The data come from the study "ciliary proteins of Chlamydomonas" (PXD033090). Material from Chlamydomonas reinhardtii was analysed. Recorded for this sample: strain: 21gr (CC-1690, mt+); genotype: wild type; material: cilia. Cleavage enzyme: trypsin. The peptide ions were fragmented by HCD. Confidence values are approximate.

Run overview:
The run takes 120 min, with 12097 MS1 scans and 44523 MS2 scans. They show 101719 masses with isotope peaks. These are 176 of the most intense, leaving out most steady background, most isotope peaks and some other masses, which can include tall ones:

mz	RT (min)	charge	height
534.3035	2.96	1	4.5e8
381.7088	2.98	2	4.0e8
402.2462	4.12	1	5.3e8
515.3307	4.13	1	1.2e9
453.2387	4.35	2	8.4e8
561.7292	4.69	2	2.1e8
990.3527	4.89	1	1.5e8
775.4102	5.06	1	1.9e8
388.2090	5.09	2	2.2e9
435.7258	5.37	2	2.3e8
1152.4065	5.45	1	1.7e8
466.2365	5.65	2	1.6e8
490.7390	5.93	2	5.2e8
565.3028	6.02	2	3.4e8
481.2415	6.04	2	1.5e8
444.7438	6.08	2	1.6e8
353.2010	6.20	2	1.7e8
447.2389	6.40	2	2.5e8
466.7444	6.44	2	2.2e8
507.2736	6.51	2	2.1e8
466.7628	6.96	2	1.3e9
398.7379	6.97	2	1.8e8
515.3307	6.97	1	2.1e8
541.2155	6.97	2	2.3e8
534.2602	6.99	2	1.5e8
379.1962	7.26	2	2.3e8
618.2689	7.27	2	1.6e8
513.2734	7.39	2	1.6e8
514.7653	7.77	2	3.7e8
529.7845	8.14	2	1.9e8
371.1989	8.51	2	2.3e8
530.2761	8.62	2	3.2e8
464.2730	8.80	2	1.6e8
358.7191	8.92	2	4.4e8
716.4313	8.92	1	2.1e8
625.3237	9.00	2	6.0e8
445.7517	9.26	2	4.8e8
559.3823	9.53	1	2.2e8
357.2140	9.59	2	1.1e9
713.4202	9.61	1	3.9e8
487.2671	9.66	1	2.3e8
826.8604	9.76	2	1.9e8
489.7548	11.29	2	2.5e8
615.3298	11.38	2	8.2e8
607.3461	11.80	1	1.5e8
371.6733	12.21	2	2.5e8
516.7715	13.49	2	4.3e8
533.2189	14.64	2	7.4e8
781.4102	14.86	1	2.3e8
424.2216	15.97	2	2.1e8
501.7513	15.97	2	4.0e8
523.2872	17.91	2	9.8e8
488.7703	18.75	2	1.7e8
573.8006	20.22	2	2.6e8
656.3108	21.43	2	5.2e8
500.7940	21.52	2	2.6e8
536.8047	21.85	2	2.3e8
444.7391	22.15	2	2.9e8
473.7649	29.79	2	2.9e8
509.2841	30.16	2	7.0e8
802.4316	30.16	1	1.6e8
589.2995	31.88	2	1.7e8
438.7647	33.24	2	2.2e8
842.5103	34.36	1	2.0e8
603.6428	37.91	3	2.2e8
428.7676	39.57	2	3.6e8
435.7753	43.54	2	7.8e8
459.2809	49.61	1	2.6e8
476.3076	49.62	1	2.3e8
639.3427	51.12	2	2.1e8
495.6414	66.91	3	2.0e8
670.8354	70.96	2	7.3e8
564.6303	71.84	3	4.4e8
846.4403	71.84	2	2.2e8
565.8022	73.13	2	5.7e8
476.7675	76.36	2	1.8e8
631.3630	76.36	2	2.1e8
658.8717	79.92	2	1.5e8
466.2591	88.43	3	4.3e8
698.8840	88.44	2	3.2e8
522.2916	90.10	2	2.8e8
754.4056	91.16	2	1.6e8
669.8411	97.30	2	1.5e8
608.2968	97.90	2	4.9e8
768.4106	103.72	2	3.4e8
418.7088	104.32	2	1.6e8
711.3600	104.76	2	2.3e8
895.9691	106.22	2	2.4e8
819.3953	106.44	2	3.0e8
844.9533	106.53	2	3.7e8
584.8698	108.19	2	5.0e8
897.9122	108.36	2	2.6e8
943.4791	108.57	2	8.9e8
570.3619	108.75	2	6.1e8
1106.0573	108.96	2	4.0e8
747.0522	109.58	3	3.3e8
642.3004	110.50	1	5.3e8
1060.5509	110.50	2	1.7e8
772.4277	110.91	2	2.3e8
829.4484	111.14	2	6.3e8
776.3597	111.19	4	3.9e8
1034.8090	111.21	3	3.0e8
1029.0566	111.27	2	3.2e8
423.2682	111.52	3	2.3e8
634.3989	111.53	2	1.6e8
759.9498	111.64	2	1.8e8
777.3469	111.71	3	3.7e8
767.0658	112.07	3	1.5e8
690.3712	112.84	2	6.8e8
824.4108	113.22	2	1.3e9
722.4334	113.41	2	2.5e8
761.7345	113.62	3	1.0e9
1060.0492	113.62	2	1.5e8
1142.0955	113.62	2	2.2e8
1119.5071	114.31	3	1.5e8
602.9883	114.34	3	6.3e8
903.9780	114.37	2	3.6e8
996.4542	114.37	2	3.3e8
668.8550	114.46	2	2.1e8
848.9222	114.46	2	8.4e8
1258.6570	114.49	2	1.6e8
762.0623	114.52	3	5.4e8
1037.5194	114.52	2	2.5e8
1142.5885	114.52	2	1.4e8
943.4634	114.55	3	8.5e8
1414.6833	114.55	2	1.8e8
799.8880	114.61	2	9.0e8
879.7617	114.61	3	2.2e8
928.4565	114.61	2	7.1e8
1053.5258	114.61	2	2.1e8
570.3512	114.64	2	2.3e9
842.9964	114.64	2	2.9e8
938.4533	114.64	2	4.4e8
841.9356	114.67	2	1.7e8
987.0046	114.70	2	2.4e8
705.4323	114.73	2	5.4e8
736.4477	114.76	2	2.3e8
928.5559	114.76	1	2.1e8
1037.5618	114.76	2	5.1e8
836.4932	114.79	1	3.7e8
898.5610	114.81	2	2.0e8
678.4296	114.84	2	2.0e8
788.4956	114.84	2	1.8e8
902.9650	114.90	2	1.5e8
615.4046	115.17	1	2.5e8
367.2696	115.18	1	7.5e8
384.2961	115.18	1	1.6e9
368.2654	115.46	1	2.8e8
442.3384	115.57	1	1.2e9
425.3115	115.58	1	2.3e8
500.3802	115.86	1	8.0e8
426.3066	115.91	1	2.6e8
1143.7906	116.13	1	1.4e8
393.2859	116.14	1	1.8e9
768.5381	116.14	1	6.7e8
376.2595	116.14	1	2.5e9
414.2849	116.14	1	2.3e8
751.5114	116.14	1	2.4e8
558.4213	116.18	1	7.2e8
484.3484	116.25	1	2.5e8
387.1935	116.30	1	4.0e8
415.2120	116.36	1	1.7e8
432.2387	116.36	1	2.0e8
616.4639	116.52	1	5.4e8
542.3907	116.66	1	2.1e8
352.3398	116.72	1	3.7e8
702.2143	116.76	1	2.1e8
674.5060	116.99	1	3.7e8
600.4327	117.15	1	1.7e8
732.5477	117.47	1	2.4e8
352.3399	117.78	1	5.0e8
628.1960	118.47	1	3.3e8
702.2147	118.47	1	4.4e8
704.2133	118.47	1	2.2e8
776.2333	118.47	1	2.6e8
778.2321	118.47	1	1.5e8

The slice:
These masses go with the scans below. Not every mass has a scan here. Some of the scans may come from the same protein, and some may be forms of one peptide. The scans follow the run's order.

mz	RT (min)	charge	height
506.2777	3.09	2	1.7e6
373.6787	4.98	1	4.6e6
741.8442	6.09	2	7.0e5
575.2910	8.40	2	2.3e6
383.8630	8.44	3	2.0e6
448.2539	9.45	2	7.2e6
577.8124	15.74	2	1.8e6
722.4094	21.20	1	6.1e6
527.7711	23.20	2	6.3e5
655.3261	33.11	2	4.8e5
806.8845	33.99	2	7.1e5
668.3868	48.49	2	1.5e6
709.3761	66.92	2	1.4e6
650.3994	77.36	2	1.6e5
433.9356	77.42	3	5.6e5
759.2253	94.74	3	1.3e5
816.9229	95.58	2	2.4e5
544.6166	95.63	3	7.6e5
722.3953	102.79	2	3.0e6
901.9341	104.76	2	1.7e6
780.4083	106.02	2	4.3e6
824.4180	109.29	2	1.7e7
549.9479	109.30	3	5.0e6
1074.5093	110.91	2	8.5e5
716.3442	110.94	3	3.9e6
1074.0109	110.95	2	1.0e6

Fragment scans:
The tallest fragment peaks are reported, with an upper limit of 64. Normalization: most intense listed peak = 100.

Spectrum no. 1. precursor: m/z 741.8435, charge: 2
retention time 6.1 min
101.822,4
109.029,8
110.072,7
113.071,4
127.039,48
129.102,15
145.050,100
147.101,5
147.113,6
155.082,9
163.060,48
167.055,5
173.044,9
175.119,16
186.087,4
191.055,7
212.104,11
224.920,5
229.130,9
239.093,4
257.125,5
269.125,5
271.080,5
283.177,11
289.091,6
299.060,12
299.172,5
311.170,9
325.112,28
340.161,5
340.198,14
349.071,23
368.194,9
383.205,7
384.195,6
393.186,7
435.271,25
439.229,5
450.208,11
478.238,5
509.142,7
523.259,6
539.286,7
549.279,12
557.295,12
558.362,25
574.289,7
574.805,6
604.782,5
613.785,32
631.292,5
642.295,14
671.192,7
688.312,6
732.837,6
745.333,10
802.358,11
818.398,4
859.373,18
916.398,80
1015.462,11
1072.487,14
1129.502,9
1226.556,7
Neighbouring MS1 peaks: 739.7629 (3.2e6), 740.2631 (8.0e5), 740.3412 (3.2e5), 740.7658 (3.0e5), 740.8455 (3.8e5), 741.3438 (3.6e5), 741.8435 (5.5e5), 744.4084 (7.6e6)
Assigned peaks: y1 at 175.12; y9 at 631.29; y10 at 688.31; y11 at 745.33; y12 at 802.36; y13 at 859.37; y14 at 916.40; y15 at 1015.46; y16 at 1072.49; y17 at 1129.50; y18 at 1226.56; y18(2+) at 613.79; y19(2+) at 642.30; b4 at 257.13; b6-H2O at 393.19; b7-H2O at 450.21; b8-H2O at 549.28; a4 at 229.13; precursor-H2O(2+) at 732.84; internal GAG at 186.09; internal GPG at 212.10; internal GPGG at 269.13; internal PGGV at 311.17; internal PGGVG at 368.19
Interpretation: AGAGPGGVGGGGGGGGGGGGGR - 0.99

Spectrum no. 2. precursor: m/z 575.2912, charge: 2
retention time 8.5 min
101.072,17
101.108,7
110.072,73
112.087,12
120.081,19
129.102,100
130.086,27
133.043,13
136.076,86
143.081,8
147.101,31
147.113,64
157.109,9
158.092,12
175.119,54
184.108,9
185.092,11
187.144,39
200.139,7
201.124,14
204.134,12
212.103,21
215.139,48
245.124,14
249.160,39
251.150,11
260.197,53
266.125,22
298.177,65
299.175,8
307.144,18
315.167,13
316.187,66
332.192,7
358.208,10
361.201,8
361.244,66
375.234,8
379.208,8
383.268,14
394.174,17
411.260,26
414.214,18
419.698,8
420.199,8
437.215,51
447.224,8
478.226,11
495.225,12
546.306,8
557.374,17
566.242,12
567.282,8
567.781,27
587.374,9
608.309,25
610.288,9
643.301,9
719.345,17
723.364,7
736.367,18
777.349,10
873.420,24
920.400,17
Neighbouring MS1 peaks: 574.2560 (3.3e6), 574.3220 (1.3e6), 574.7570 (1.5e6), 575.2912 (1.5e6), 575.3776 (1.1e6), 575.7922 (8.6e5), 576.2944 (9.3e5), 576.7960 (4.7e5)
Assigned peaks: y1 at 147.11; y2 at 307.14; y3 at 394.17; y4 at 495.23; y5 at 608.31; y6 at 736.37; y7 at 873.42; y7(2+) at 437.22; b3 at 414.21; y1-H2O at 129.10; y1-NH3 at 130.09; y6-NH3 at 719.35; a2 at 249.16; internal IHQ at 379.21; immonium Q at 101.07; immonium K at 101.11; immonium H at 110.07; immonium C(cam) at 133.04; immonium Y at 136.08
Interpretation: YIHQLTSC[+57.0215]K - 0.99

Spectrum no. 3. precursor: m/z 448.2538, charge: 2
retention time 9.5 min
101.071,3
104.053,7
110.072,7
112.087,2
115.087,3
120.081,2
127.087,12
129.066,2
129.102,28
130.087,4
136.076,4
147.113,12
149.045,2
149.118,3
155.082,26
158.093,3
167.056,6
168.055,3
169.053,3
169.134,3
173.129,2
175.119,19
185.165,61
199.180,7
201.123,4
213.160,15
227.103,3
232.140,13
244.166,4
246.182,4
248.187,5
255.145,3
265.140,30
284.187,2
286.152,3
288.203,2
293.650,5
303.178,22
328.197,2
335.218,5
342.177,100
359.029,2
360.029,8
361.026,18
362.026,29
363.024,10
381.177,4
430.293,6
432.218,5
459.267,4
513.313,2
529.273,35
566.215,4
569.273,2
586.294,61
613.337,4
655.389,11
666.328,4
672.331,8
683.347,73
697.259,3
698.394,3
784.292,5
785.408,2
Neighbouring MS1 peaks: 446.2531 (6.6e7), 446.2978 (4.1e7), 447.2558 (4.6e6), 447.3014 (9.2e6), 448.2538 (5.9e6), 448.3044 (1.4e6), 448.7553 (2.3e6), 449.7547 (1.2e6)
Assigned peaks: y1 at 175.12; y2 at 303.18; y3 at 432.22; y4 at 529.27; y4(2+) at 265.14; y5 at 586.29; y5(2+) at 293.65; y6 at 683.35; y6(2+) at 342.18; b2 at 213.16; y1-NH3 at 158.09; y2-NH3 at 286.15; y5-NH3 at 569.27; a2 at 185.17; internal PG-CO at 127.09; internal PG at 155.08; internal PE at 227.10; internal PGPE at 381.18; immonium Q at 101.07; immonium R-NH3 at 112.09
Interpretation: IVPGPEQR - 0.99

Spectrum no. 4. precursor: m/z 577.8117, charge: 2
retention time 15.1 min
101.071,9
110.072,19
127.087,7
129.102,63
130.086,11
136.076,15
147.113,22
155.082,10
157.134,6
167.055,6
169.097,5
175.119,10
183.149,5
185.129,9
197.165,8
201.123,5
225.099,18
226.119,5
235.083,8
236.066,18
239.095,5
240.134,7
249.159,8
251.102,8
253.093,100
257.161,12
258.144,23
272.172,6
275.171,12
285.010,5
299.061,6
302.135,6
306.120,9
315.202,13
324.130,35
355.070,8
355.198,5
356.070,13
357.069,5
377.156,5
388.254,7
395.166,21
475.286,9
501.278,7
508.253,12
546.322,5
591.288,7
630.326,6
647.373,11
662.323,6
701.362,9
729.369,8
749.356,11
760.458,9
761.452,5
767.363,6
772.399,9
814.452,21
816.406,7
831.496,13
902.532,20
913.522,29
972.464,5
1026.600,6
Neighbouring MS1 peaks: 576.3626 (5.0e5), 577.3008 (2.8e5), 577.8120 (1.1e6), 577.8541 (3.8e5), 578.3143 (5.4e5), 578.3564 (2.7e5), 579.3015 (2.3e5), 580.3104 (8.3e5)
Assigned peaks: y1 at 147.11; y2 at 275.17; y3 at 388.25; y4 at 475.29; y5 at 546.32; y6 at 647.37; y7 at 760.46; y8 at 831.50; y9 at 902.53; b2 at 253.09; b3 at 324.13; b4 at 395.17; b5 at 508.25; b8 at 767.36; y1-H2O at 129.10; y1-NH3 at 130.09; y2-H2O at 257.16; y2-NH3 at 258.14; b2-H2O at 235.08; b3-H2O at 306.12; b4-H2O at 377.16; b6-H2O at 591.29; b7-H2O at 662.32; b8-H2O at 749.36; a2 at 225.10; internal AL-CO at 157.13; internal AL at 185.13; internal SI at 201.12; immonium Q at 101.07; immonium H at 110.07
Interpretation: DHAALTASIQK - 0.99

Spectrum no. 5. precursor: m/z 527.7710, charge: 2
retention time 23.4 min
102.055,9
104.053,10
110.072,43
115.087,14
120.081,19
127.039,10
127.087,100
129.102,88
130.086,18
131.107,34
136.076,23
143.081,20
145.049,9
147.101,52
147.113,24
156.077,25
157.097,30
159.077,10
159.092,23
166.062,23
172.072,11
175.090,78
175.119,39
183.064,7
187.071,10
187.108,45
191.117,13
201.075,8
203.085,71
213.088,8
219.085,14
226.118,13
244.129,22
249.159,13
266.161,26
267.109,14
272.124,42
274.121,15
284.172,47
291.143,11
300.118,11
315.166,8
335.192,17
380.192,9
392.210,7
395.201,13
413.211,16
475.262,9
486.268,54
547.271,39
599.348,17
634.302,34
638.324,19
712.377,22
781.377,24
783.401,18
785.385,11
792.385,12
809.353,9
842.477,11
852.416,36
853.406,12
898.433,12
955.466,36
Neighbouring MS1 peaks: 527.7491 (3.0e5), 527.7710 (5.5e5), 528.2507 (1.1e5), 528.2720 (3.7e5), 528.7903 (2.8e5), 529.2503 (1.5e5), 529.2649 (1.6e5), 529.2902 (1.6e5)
Assigned peaks: y1 at 147.11; y2 at 284.17; y3 at 413.21; y5 at 712.38; y6(2+) at 392.21; y7 at 898.43; y8 at 955.47; b2 at 157.10; b3 at 272.12; y1-NH3 at 130.09; y2-H2O at 266.16; y3-H2O at 395.20; a2 at 129.10; a3 at 244.13; internal LEH at 380.19; immonium E at 102.06; immonium H at 110.07; immonium W at 159.09
Interpretation: VGDAWLEHK - 0.99
Probable second peptide in the scan: AMAFSPDSTK/2 at m/z 527.75, with b2 at 203.09; b3 at 274.12; y3 at 335.19; y5 at 547.27; y6 at 634.30; y7 at 781.38

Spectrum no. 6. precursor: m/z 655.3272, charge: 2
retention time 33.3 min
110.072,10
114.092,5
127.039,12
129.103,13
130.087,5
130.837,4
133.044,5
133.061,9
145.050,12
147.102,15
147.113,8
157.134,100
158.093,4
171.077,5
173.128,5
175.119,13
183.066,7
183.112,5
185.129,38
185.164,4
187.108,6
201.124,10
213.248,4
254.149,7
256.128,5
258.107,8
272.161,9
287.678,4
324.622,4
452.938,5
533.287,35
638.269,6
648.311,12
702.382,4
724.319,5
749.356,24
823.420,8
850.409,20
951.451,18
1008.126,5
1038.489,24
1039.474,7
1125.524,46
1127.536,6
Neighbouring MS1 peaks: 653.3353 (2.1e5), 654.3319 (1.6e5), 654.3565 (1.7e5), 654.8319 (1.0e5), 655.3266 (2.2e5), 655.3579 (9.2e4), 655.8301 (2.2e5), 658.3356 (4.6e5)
Assigned peaks: y1 at 175.12; y5 at 533.29; y6 at 648.31; y7 at 749.36; y8 at 850.41; y9 at 951.45; y10 at 1038.49; y11 at 1125.52; b2 at 185.13; b3 at 272.16; y1-NH3 at 158.09; b3-H2O at 254.15; a2 at 157.13; internal IS-CO at 173.13; internal IS-H2O at 183.11; internal IS at 201.12
Interpretation: AISSTTTDGGLMR - 0.99

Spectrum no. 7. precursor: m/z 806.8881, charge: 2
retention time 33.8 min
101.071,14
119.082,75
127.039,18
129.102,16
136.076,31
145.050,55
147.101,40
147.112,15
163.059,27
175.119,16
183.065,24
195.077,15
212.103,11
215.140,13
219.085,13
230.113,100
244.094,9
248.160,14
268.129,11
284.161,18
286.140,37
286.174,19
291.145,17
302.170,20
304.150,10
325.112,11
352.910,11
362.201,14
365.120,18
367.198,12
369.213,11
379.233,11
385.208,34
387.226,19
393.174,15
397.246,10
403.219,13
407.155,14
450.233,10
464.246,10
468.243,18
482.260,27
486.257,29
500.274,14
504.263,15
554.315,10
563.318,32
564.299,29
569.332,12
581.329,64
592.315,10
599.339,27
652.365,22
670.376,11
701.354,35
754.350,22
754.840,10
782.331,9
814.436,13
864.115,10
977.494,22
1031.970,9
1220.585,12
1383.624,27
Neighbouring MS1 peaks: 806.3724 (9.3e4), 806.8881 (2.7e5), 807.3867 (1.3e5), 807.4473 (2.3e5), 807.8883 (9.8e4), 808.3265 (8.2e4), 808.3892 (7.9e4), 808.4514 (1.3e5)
Assigned peaks: y1 at 147.11; y2 at 248.16; y3 at 362.20; y5 at 564.30; y6 at 701.35; y7 at 814.44; y8 at 977.49; y10 at 1220.59; b2 at 230.11; b3 at 393.17; y1-H2O at 129.10; b2-H2O at 212.10; internal QYD at 407.16; immonium Q at 101.07; immonium Y at 136.08
Interpretation: TQYDQYLHTTNTK - 0.99

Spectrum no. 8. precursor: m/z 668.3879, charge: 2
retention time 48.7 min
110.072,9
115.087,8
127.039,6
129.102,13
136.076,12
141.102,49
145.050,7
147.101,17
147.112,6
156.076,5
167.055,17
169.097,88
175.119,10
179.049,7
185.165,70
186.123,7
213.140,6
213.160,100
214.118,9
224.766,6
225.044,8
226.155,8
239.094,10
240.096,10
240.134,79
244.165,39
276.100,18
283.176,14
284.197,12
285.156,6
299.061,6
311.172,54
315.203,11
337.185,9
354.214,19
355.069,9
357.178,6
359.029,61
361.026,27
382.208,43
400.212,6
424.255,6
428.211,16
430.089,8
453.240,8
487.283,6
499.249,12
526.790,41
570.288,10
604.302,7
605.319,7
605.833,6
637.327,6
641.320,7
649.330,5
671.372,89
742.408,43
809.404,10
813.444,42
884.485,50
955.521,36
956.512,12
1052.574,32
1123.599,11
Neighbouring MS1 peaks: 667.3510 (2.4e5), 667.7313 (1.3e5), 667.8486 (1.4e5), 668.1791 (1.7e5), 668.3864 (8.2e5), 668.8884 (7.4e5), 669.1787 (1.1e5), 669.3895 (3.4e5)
Assigned peaks: y1 at 147.11; y2 at 244.17; y3 at 315.20; y5 at 487.28; y7 at 671.37; y8 at 742.41; y9 at 813.44; y10 at 884.49; y11 at 955.52; y12 at 1052.57; y12(2+) at 526.79; y13 at 1123.60; b2 at 213.16; b3 at 284.20; y1-H2O at 129.10; y2-H2O at 226.16; a2 at 185.17; internal AP-CO at 141.10; internal AP at 169.10; internal AAA at 214.12; internal APA at 240.13; internal AAAA at 285.16; internal APAA at 311.17; internal APST at 357.18; internal PAAAA at 382.21; internal PSTAA at 428.21
Interpretation: LVAPAAAAPSTAAPK - 0.99

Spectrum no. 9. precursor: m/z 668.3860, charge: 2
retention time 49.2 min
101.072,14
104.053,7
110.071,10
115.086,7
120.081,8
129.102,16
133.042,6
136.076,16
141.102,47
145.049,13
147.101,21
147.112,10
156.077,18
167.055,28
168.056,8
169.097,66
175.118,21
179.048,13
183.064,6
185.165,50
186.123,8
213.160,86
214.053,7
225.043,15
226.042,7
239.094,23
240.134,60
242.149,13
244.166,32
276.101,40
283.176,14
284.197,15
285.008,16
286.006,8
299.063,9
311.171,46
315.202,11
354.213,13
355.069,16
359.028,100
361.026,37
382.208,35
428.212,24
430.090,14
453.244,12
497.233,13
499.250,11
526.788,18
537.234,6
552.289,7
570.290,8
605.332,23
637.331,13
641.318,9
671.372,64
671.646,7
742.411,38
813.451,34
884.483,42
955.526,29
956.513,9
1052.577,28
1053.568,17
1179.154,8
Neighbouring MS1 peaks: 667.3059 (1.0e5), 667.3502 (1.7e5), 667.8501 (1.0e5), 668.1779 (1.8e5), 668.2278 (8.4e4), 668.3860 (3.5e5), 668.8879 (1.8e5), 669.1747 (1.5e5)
The same precursor as scan 8. The peaks in common include that scan's y3, y7, y8, y9, y10, y11, y12 and y12(2+).
Assigned peaks: y1 at 147.11; y2 at 244.17; y3 at 315.20; y7 at 671.37; y8 at 742.41; y9 at 813.45; y10 at 884.48; y11 at 955.53; y12 at 1052.58; y12(2+) at 526.79; b2 at 213.16; b3 at 284.20; y1-H2O at 129.10; a2 at 185.17; internal APA at 240.13; internal APAA at 311.17; internal PAAAA at 382.21; internal PSTAA at 428.21
Interpretation: LVAPAAAAPSTAAPK - 0.99

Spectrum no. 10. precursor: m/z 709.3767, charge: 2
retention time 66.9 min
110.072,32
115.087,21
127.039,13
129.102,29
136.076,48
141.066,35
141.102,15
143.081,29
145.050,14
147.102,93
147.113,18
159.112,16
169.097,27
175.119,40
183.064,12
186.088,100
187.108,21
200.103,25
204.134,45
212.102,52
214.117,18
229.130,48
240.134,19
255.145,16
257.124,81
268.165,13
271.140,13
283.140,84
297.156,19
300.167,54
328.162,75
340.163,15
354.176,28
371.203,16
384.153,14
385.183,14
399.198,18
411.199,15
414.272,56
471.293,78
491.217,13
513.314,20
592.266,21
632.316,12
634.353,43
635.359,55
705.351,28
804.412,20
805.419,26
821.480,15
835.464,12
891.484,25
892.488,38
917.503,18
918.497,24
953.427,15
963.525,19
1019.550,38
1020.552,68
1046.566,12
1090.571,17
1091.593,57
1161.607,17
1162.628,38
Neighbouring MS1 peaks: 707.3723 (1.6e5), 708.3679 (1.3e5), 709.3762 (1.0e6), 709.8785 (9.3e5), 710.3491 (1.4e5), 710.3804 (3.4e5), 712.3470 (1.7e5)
Assigned peaks: y1 at 147.11; y2 at 204.13; y4 at 414.27; y5 at 471.29; y6 at 634.35; y9 at 891.48; y11 at 1019.55; b3 at 186.09; b4 at 257.12; b5 at 328.16; b6 at 399.20; y1-H2O at 129.10; y2-NH3 at 187.11; a4 at 229.13; a5 at 300.17; a6 at 371.20; internal GAA at 200.10; internal AAA at 214.12; internal GPL at 268.17; internal GAAA at 271.14; immonium Y at 136.08
Interpretation: GGAAAAGAGSIYGPLGK - 0.99

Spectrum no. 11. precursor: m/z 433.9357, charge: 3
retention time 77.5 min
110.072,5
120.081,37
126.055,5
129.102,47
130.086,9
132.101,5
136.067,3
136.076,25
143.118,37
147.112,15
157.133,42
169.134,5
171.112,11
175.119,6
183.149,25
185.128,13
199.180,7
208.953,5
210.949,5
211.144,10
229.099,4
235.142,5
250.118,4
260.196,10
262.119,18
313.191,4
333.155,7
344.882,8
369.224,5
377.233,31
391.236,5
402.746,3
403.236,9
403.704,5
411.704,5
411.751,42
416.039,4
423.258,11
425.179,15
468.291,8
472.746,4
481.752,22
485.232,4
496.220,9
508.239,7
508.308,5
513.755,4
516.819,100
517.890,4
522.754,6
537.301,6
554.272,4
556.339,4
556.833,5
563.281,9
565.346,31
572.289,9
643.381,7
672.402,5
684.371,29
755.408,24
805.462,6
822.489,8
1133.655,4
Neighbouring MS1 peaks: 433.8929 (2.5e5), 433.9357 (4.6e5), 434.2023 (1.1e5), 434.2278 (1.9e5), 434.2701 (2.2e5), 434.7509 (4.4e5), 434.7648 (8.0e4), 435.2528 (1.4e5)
Assigned peaks: y1 at 175.12; y3 at 369.22; y7 at 822.49; y7(2+) at 411.75; y8(2+) at 468.29; y9(2+) at 516.82; y9(3+) at 344.88; y10(2+) at 565.35; y10(3+) at 377.23; b2 at 171.11; y7-NH3 at 805.46; y7-H2O(2+) at 402.75; y7-NH3(2+) at 403.24; y10-H2O(2+) at 556.34; y10-NH3(2+) at 556.83; a2 at 143.12
Interpretation: AVPPLPTVRPPR - 0.99

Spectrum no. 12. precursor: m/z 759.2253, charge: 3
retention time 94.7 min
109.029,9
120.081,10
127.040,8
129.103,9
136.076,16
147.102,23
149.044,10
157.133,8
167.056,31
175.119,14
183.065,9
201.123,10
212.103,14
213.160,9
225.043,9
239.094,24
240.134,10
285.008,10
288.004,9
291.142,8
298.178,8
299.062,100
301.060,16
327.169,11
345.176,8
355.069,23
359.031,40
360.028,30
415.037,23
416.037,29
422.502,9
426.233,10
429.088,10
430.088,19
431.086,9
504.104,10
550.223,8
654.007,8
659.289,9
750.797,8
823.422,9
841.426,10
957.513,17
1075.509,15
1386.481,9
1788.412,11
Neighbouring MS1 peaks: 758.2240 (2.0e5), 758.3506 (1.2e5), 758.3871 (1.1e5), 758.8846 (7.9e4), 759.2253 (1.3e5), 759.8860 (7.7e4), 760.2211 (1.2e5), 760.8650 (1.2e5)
Assigned peaks: nothing assigned
Interpretation: no peptide assigned

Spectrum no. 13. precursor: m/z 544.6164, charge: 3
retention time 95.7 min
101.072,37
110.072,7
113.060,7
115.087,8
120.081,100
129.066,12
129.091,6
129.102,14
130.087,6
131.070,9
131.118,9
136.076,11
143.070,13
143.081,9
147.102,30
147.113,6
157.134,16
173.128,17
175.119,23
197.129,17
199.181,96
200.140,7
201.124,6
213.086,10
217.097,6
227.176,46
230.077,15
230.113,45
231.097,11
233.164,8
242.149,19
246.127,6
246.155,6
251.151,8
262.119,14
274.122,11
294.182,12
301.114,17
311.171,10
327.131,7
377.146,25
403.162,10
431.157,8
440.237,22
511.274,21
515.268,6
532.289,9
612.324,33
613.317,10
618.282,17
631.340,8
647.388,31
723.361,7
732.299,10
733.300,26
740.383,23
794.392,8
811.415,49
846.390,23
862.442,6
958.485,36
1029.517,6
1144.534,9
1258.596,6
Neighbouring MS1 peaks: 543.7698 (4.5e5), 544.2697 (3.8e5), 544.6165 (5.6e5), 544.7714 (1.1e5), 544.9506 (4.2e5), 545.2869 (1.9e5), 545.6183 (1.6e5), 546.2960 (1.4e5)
Assigned peaks: y1 at 175.12; y2 at 246.16; y4 at 440.24; y5 at 511.27; y6 at 612.32; y7 at 740.38; y8 at 811.42; y9 at 958.49; y10 at 1029.52; y10(2+) at 515.27; y11 at 1144.53; y12 at 1258.60; b2 at 227.18; y7-NH3 at 723.36; y8-NH3 at 794.39; a2 at 199.18; internal AG at 129.07; internal ND at 230.08; internal QT at 230.11; internal FN at 262.12; internal NDA at 301.11; internal FND at 377.15; immonium Q at 101.07; immonium H at 110.07; immonium F at 120.08
Interpretation: ILFNDAFAQTAGHAR - 0.99

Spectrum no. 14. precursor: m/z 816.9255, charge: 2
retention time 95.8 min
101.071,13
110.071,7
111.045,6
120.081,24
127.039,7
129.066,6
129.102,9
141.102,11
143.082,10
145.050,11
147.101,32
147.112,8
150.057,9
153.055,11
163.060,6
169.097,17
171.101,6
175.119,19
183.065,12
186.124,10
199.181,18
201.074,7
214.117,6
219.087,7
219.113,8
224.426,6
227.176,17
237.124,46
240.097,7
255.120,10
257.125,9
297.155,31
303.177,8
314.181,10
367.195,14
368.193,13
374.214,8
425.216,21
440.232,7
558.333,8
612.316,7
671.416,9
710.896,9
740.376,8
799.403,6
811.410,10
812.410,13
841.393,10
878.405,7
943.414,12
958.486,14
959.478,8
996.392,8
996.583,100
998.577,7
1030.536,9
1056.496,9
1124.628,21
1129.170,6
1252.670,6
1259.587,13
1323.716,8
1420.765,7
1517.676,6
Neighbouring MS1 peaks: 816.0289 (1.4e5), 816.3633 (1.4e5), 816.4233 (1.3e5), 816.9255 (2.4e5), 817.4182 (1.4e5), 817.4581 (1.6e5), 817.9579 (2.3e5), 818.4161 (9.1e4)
Assigned peaks: y1 at 175.12; y4 at 440.23; y6 at 612.32; y7 at 740.38; y8 at 811.41; y9 at 958.49; b2 at 227.18; a2 at 199.18; immonium Q at 101.07; immonium H at 110.07; immonium F at 120.08; y8 isotope at 812.41
Interpretation: ILFNDAFAQTAGHAR picked at isotope +1 - 0.85

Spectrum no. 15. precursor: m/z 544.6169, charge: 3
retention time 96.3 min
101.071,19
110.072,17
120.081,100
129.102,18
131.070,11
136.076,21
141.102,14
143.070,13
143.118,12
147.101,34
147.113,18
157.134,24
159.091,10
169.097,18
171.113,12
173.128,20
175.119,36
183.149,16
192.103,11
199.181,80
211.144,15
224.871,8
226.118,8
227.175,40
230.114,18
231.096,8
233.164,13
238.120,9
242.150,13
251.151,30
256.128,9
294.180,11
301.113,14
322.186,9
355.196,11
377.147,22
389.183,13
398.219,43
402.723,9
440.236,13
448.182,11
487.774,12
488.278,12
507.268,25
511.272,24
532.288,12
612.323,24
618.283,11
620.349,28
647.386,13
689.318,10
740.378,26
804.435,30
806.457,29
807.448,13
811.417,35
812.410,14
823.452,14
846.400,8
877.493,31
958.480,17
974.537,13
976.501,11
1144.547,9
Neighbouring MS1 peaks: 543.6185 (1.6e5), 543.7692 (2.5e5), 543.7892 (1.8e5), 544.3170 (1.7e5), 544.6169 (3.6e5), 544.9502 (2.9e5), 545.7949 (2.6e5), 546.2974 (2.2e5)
Same precursor as scan 13. The peaks in common include that scan's y1, y4, y5, y6, y7, y8, y9 and y11.
Assigned peaks: y1 at 175.12; y4 at 440.24; y5 at 511.27; y6 at 612.32; y7 at 740.38; y8 at 811.42; y9 at 958.48; y11 at 1144.55; b2 at 227.18; a2 at 199.18; internal TAG at 230.11; internal NDA at 301.11; internal FND at 377.15; internal FNDA at 448.18; immonium Q at 101.07; immonium H at 110.07; immonium F at 120.08
Interpretation: ILFNDAFAQTAGHAR - 0.99
Probable second peptide in the scan: LPASVLGAGFR/2 at m/z 544.32, with b2 at 211.14; y2 at 322.19; y5 at 507.27; y6 at 620.35; y9 at 877.49; y10 at 974.54

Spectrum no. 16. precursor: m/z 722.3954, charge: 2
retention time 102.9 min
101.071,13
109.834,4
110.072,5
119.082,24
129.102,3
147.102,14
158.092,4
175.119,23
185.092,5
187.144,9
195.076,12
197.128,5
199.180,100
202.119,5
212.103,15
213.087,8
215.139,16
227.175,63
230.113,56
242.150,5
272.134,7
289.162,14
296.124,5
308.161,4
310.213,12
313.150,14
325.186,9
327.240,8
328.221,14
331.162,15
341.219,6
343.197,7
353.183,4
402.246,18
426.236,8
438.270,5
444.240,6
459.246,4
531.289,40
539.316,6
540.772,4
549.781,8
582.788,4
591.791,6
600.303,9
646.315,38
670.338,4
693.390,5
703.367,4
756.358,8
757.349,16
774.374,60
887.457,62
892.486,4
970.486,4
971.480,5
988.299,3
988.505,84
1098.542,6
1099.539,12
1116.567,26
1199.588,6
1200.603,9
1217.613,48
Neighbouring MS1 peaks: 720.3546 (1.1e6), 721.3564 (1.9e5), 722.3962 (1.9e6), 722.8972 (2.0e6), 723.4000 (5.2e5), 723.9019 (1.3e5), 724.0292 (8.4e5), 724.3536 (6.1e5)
Assigned peaks: y1 at 175.12; y2 at 289.16; y3 at 402.25; y4 at 531.29; y5 at 646.32; y6 at 774.37; y7 at 887.46; y8 at 988.51; y9 at 1116.57; y10 at 1217.61; b2 at 227.18; b3 at 328.22; y1-NH3 at 158.09; y2-NH3 at 272.13; y6-H2O at 756.36; y6-NH3 at 757.35; y8-NH3 at 971.48; y9-NH3 at 1099.54; y9-H2O(2+) at 549.78; y10-H2O(2+) at 600.30; b3-H2O at 310.21; b4-H2O at 438.27; b5-H2O at 539.32; a2 at 199.18; internal LT-CO at 187.14; internal LT-H2O at 197.13; internal TQ-CO at 202.12; internal TQ-H2O at 212.10; internal LT at 215.14; internal TQ at 230.11; internal LQ at 242.15; internal TQT-H2O at 313.15; internal LTQ-H2O at 325.19; internal TQT at 331.16; internal LTQ at 343.20; immonium Q at 101.07
Interpretation: LLTQTLQDELNR - 0.99

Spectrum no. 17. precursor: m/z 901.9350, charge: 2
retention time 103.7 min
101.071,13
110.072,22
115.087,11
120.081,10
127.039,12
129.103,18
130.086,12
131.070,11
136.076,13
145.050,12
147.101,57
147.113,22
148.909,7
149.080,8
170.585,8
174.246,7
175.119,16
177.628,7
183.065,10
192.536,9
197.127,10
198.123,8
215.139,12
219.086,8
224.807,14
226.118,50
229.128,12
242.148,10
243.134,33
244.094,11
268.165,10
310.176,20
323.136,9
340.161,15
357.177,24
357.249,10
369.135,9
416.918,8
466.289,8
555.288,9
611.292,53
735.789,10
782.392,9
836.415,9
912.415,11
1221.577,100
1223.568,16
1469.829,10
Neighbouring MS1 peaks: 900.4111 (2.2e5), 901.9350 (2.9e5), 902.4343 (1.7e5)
Assigned peaks: y1 at 147.11; y2 at 310.18; y6 at 782.39; y10 at 1221.58; y10(2+) at 611.29; b2 at 243.13; b3 at 357.18; y1-H2O at 129.10; y1-NH3 at 130.09; a2 at 215.14; internal NPQ at 340.16; immonium Q at 101.07; immonium Y at 136.08
Interpretation: LENPQPPNMTELEYK - 0.90

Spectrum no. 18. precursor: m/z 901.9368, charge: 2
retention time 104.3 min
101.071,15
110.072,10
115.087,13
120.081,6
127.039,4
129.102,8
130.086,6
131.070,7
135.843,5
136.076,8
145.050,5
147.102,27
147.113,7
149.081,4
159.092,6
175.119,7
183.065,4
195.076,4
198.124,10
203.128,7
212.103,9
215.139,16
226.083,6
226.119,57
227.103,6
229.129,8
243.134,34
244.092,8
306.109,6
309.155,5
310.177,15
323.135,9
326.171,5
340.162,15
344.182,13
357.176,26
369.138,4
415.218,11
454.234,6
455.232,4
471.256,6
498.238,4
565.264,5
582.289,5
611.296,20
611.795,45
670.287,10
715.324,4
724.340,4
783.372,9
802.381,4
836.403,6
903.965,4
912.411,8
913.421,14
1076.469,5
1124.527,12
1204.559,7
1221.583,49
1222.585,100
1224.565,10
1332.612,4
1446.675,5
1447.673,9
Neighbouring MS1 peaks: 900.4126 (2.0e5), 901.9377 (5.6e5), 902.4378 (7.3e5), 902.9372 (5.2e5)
The same precursor as scan 17. Shared peaks include that scan's b2, b3, y1, y2, y10 and y10(2+).
Assigned peaks: y1 at 147.11; y2 at 310.18; y7 at 913.42; y9 at 1124.53; y10 at 1221.58; y10(2+) at 611.30; y12 at 1446.68; b2 at 243.13; b3 at 357.18; b4 at 454.23; b5 at 582.29; y1-H2O at 129.10; y1-NH3 at 130.09; y10-NH3 at 1204.56; y11-NH3 at 1332.61; b5-NH3 at 565.26; a2 at 215.14; internal PPN at 309.16; internal TEL-H2O at 326.17; internal NPQ at 340.16; internal TEL at 344.18; internal PPNMTE at 670.29; immonium Q at 101.07; immonium Y at 136.08
Interpretation: LENPQPPNMTELEYK - 0.99

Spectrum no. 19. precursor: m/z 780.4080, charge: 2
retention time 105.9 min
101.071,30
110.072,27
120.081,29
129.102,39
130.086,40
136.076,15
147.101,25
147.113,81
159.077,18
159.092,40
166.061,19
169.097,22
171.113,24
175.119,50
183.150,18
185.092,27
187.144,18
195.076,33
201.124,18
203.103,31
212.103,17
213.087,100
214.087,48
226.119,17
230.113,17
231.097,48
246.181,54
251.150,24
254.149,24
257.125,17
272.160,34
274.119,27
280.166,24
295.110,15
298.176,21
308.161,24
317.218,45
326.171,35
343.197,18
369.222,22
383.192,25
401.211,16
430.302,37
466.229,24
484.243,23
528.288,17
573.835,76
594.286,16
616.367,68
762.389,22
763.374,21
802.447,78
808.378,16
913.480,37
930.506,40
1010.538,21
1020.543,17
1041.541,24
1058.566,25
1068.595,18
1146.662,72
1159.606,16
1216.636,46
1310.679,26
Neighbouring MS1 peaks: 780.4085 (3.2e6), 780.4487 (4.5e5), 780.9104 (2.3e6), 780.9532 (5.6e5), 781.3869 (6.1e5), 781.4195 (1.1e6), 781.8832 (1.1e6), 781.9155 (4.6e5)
Assigned peaks: y1 at 147.11; y2 at 246.18; y3 at 317.22; y4 at 430.30; y6 at 616.37; y7 at 802.45; y8 at 930.51; y9 at 1058.57; y10 at 1159.61; y11 at 1216.64; b2 at 231.10; y1-H2O at 129.10; y1-NH3 at 130.09; y8-NH3 at 913.48; y9-NH3 at 1041.54; b2-H2O at 213.09; b3-H2O at 326.17; b4-H2O at 383.19; b5-H2O at 484.24; a2 at 203.10; internal GT at 159.08; internal LG at 171.11; internal TQ-H2O at 212.10; internal TQ at 230.11; internal TLG-H2O at 254.15; internal QQ at 257.13; internal TLG at 272.16; immonium Q at 101.07; immonium W at 159.09
Interpretation: ETLGTQQWGELAVK - 0.99

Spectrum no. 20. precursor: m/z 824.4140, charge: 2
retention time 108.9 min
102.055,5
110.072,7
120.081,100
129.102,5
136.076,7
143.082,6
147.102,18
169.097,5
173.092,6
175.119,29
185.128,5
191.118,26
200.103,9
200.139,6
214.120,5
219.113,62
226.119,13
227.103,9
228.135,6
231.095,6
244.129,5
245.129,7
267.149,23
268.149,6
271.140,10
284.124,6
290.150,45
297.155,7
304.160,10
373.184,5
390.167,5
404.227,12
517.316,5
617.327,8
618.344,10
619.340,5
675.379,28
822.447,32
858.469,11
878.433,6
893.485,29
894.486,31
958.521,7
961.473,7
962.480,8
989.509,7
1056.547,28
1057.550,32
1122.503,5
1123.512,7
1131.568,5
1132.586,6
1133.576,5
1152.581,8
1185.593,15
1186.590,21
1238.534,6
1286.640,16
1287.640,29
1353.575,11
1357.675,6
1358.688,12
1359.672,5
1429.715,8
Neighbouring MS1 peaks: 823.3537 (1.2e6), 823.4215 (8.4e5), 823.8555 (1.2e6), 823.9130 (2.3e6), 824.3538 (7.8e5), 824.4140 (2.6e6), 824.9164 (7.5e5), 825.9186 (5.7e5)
Assigned peaks: y1 at 175.12; y3 at 404.23; y6 at 675.38; y7 at 822.45; y8 at 893.49; y9 at 1056.55; y10 at 1185.59; y11 at 1286.64; y12 at 1357.68; b2 at 219.11; b3 at 290.15; a2 at 191.12; internal AA at 143.08; internal AT at 173.09; internal AAA at 214.12; internal AAT-H2O at 226.12; internal TE at 231.10; internal AAT at 244.13; immonium E at 102.06; immonium F at 120.08; immonium Y at 136.08; y8 isotope at 894.49; y9 isotope at 1057.55; y10 isotope at 1186.59; y11 isotope at 1287.64; y12 isotope at 1358.69
Interpretation: FAAATEYAFGTITQR picked at isotope +1 - 0.99

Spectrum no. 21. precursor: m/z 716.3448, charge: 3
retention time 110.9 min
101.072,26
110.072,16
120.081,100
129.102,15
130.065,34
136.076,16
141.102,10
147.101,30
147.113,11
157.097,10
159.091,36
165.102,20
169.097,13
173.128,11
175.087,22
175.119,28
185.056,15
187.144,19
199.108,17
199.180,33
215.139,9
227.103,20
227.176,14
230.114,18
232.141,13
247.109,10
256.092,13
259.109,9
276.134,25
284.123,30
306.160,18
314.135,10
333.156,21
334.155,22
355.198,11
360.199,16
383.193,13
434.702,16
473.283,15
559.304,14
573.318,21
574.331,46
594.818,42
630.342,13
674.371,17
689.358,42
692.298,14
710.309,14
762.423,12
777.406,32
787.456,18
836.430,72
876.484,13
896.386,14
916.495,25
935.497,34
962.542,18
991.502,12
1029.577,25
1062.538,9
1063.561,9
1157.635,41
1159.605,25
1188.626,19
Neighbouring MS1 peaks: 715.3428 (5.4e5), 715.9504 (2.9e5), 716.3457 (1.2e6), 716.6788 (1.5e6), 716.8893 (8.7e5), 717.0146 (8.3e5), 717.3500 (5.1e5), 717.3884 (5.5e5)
Assigned peaks: y1 at 175.12; y2 at 232.14; y3 at 360.20; y4 at 473.28; y5 at 574.33; y6 at 689.36; y7 at 836.43; y8 at 935.50; y9 at 1063.56; b6 at 710.31; b7 at 896.39; b6-H2O at 692.30; immonium Q at 101.07; immonium H at 110.07; immonium F at 120.08; immonium W at 159.09
Interpretation: ESLHNEWSTQVFDTIQGR - 0.99

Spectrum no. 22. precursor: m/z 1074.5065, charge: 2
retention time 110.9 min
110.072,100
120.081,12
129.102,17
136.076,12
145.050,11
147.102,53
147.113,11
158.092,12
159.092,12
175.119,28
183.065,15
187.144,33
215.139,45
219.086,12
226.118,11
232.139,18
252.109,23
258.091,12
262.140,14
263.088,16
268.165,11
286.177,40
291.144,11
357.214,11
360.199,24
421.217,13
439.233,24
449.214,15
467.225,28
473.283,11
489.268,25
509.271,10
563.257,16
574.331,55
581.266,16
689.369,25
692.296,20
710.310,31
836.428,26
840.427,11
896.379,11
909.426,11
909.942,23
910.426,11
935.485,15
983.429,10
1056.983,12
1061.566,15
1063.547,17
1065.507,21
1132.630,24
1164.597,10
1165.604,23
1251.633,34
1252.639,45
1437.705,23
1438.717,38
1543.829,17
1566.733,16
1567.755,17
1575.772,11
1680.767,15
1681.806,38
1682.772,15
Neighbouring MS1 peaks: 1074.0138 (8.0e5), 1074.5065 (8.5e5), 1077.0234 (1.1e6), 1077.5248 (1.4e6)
Assigned peaks: y1 at 175.12; y2 at 232.14; y3 at 360.20; y4 at 473.28; y5 at 574.33; y6 at 689.37; y7 at 836.43; y8 at 935.49; y10 at 1165.60; y11 at 1252.64; y12 at 1438.72; y13 at 1567.76; y14 at 1681.81; y15(2+) at 909.94; b4 at 467.23; b5 at 581.27; b6 at 710.31; b7 at 896.38; b8 at 983.43; y1-NH3 at 158.09; b4-H2O at 449.21; b5-H2O at 563.26; b6-H2O at 692.30; a4 at 439.23; precursor-H2O(2+) at 1065.51; internal TI-CO at 187.14; internal TI at 215.14; internal HN at 252.11; immonium H at 110.07; immonium F at 120.08; immonium W at 159.09
Interpretation: ESLHNEWSTQ[+0.9840]VFDTIQGR - 0.50; ESLHNEWSTQVFDTIQGR picked at isotope +1 - 0.35

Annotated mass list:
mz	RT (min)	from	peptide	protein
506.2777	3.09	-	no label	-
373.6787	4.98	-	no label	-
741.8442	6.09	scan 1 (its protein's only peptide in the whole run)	AGAGPGGVGGGGGGGGGGGGGR	Uncharacterized protein (A0A2K3DZ22) (rests on one peptide)
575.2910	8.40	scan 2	YIHQLTSC[+57.0215]K	1,3-beta-glucan synthase (A0A2K3CZX6)
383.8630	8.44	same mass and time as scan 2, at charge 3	YIHQLTSC[+57.0215]K	1,3-beta-glucan synthase (A0A2K3CZX6)
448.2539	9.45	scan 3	IVPGPEQR	Flagellar associated protein (A0A2K3DV98)
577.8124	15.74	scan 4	DHAALTASIQK	Flagellar associated protein (A0A2K3DV98)
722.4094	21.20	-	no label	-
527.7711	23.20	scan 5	VGDAWLEHK	Flagellar associated protein (A0A2K3DV98)
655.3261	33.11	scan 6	AISSTTTDGGLMR	Uncharacterized protein (A0A2K3CV38)
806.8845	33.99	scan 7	TQYDQYLHTTNTK	Flagellar associated protein (A0A2K3DV98)
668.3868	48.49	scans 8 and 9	LVAPAAAAPSTAAPK	1,3-beta-glucan synthase (A0A2K3CZX6)
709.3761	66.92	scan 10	GGAAAAGAGSIYGPLGK	Flagellar associated protein (A0A2K3DV98)
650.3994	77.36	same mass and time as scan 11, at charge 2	AVPPLPTVRPPR	Flagellar associated protein (A0A2K3DV98)
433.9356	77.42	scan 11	AVPPLPTVRPPR	Flagellar associated protein (A0A2K3DV98)
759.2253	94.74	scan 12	no label	-
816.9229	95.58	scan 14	ILFNDAFAQTAGHAR picked at isotope +1	1,3-beta-glucan synthase (A0A2K3CZX6)
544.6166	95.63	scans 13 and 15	ILFNDAFAQTAGHAR	1,3-beta-glucan synthase (A0A2K3CZX6)
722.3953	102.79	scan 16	LLTQTLQDELNR	Flagellar associated protein (A0A2K3DV98)
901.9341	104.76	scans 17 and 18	LENPQPPNMTELEYK	1,3-beta-glucan synthase (A0A2K3CZX6)
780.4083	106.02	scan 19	ETLGTQQWGELAVK	Flagellar associated protein (A0A2K3DV98)
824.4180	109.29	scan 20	FAAATEYAFGTITQR picked at isotope +1	1,3-beta-glucan synthase (A0A2K3CZX6)
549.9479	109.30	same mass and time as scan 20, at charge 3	FAAATEYAFGTITQR picked at isotope +1	1,3-beta-glucan synthase (A0A2K3CZX6)
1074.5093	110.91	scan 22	ESLHNEWSTQ[+0.9840]VFDTIQGR (uncertain)	Flagellar associated protein (A0A2K3DV98)
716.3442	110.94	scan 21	ESLHNEWSTQVFDTIQGR	Flagellar associated protein (A0A2K3DV98)
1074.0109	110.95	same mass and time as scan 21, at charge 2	ESLHNEWSTQVFDTIQGR	Flagellar associated protein (A0A2K3DV98)

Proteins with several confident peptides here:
- Scans 2, 8, 9, 13, 14, 15, 17, 18 and 20: 5 peptides of 1,3-beta-glucan synthase (CHLRE_13g574900v5, A0A2K3CZX6). These scans cover residues 2739-2753, 2755-2763, 2975-2989, 3511-3525 and 3562-3576 of its 3592 residues.
- Scans 3, 4, 5, 7, 10, 11, 16, 19, 21 and 22: 9 peptides of Flagellar associated protein (CHLRE_03g145387v5, A0A2K3DV98). These scans cover residues 28-39, 79-89, 139-156, 175-187, 250-280, 335-342, 462-470 and 488-499 of its 528 residues.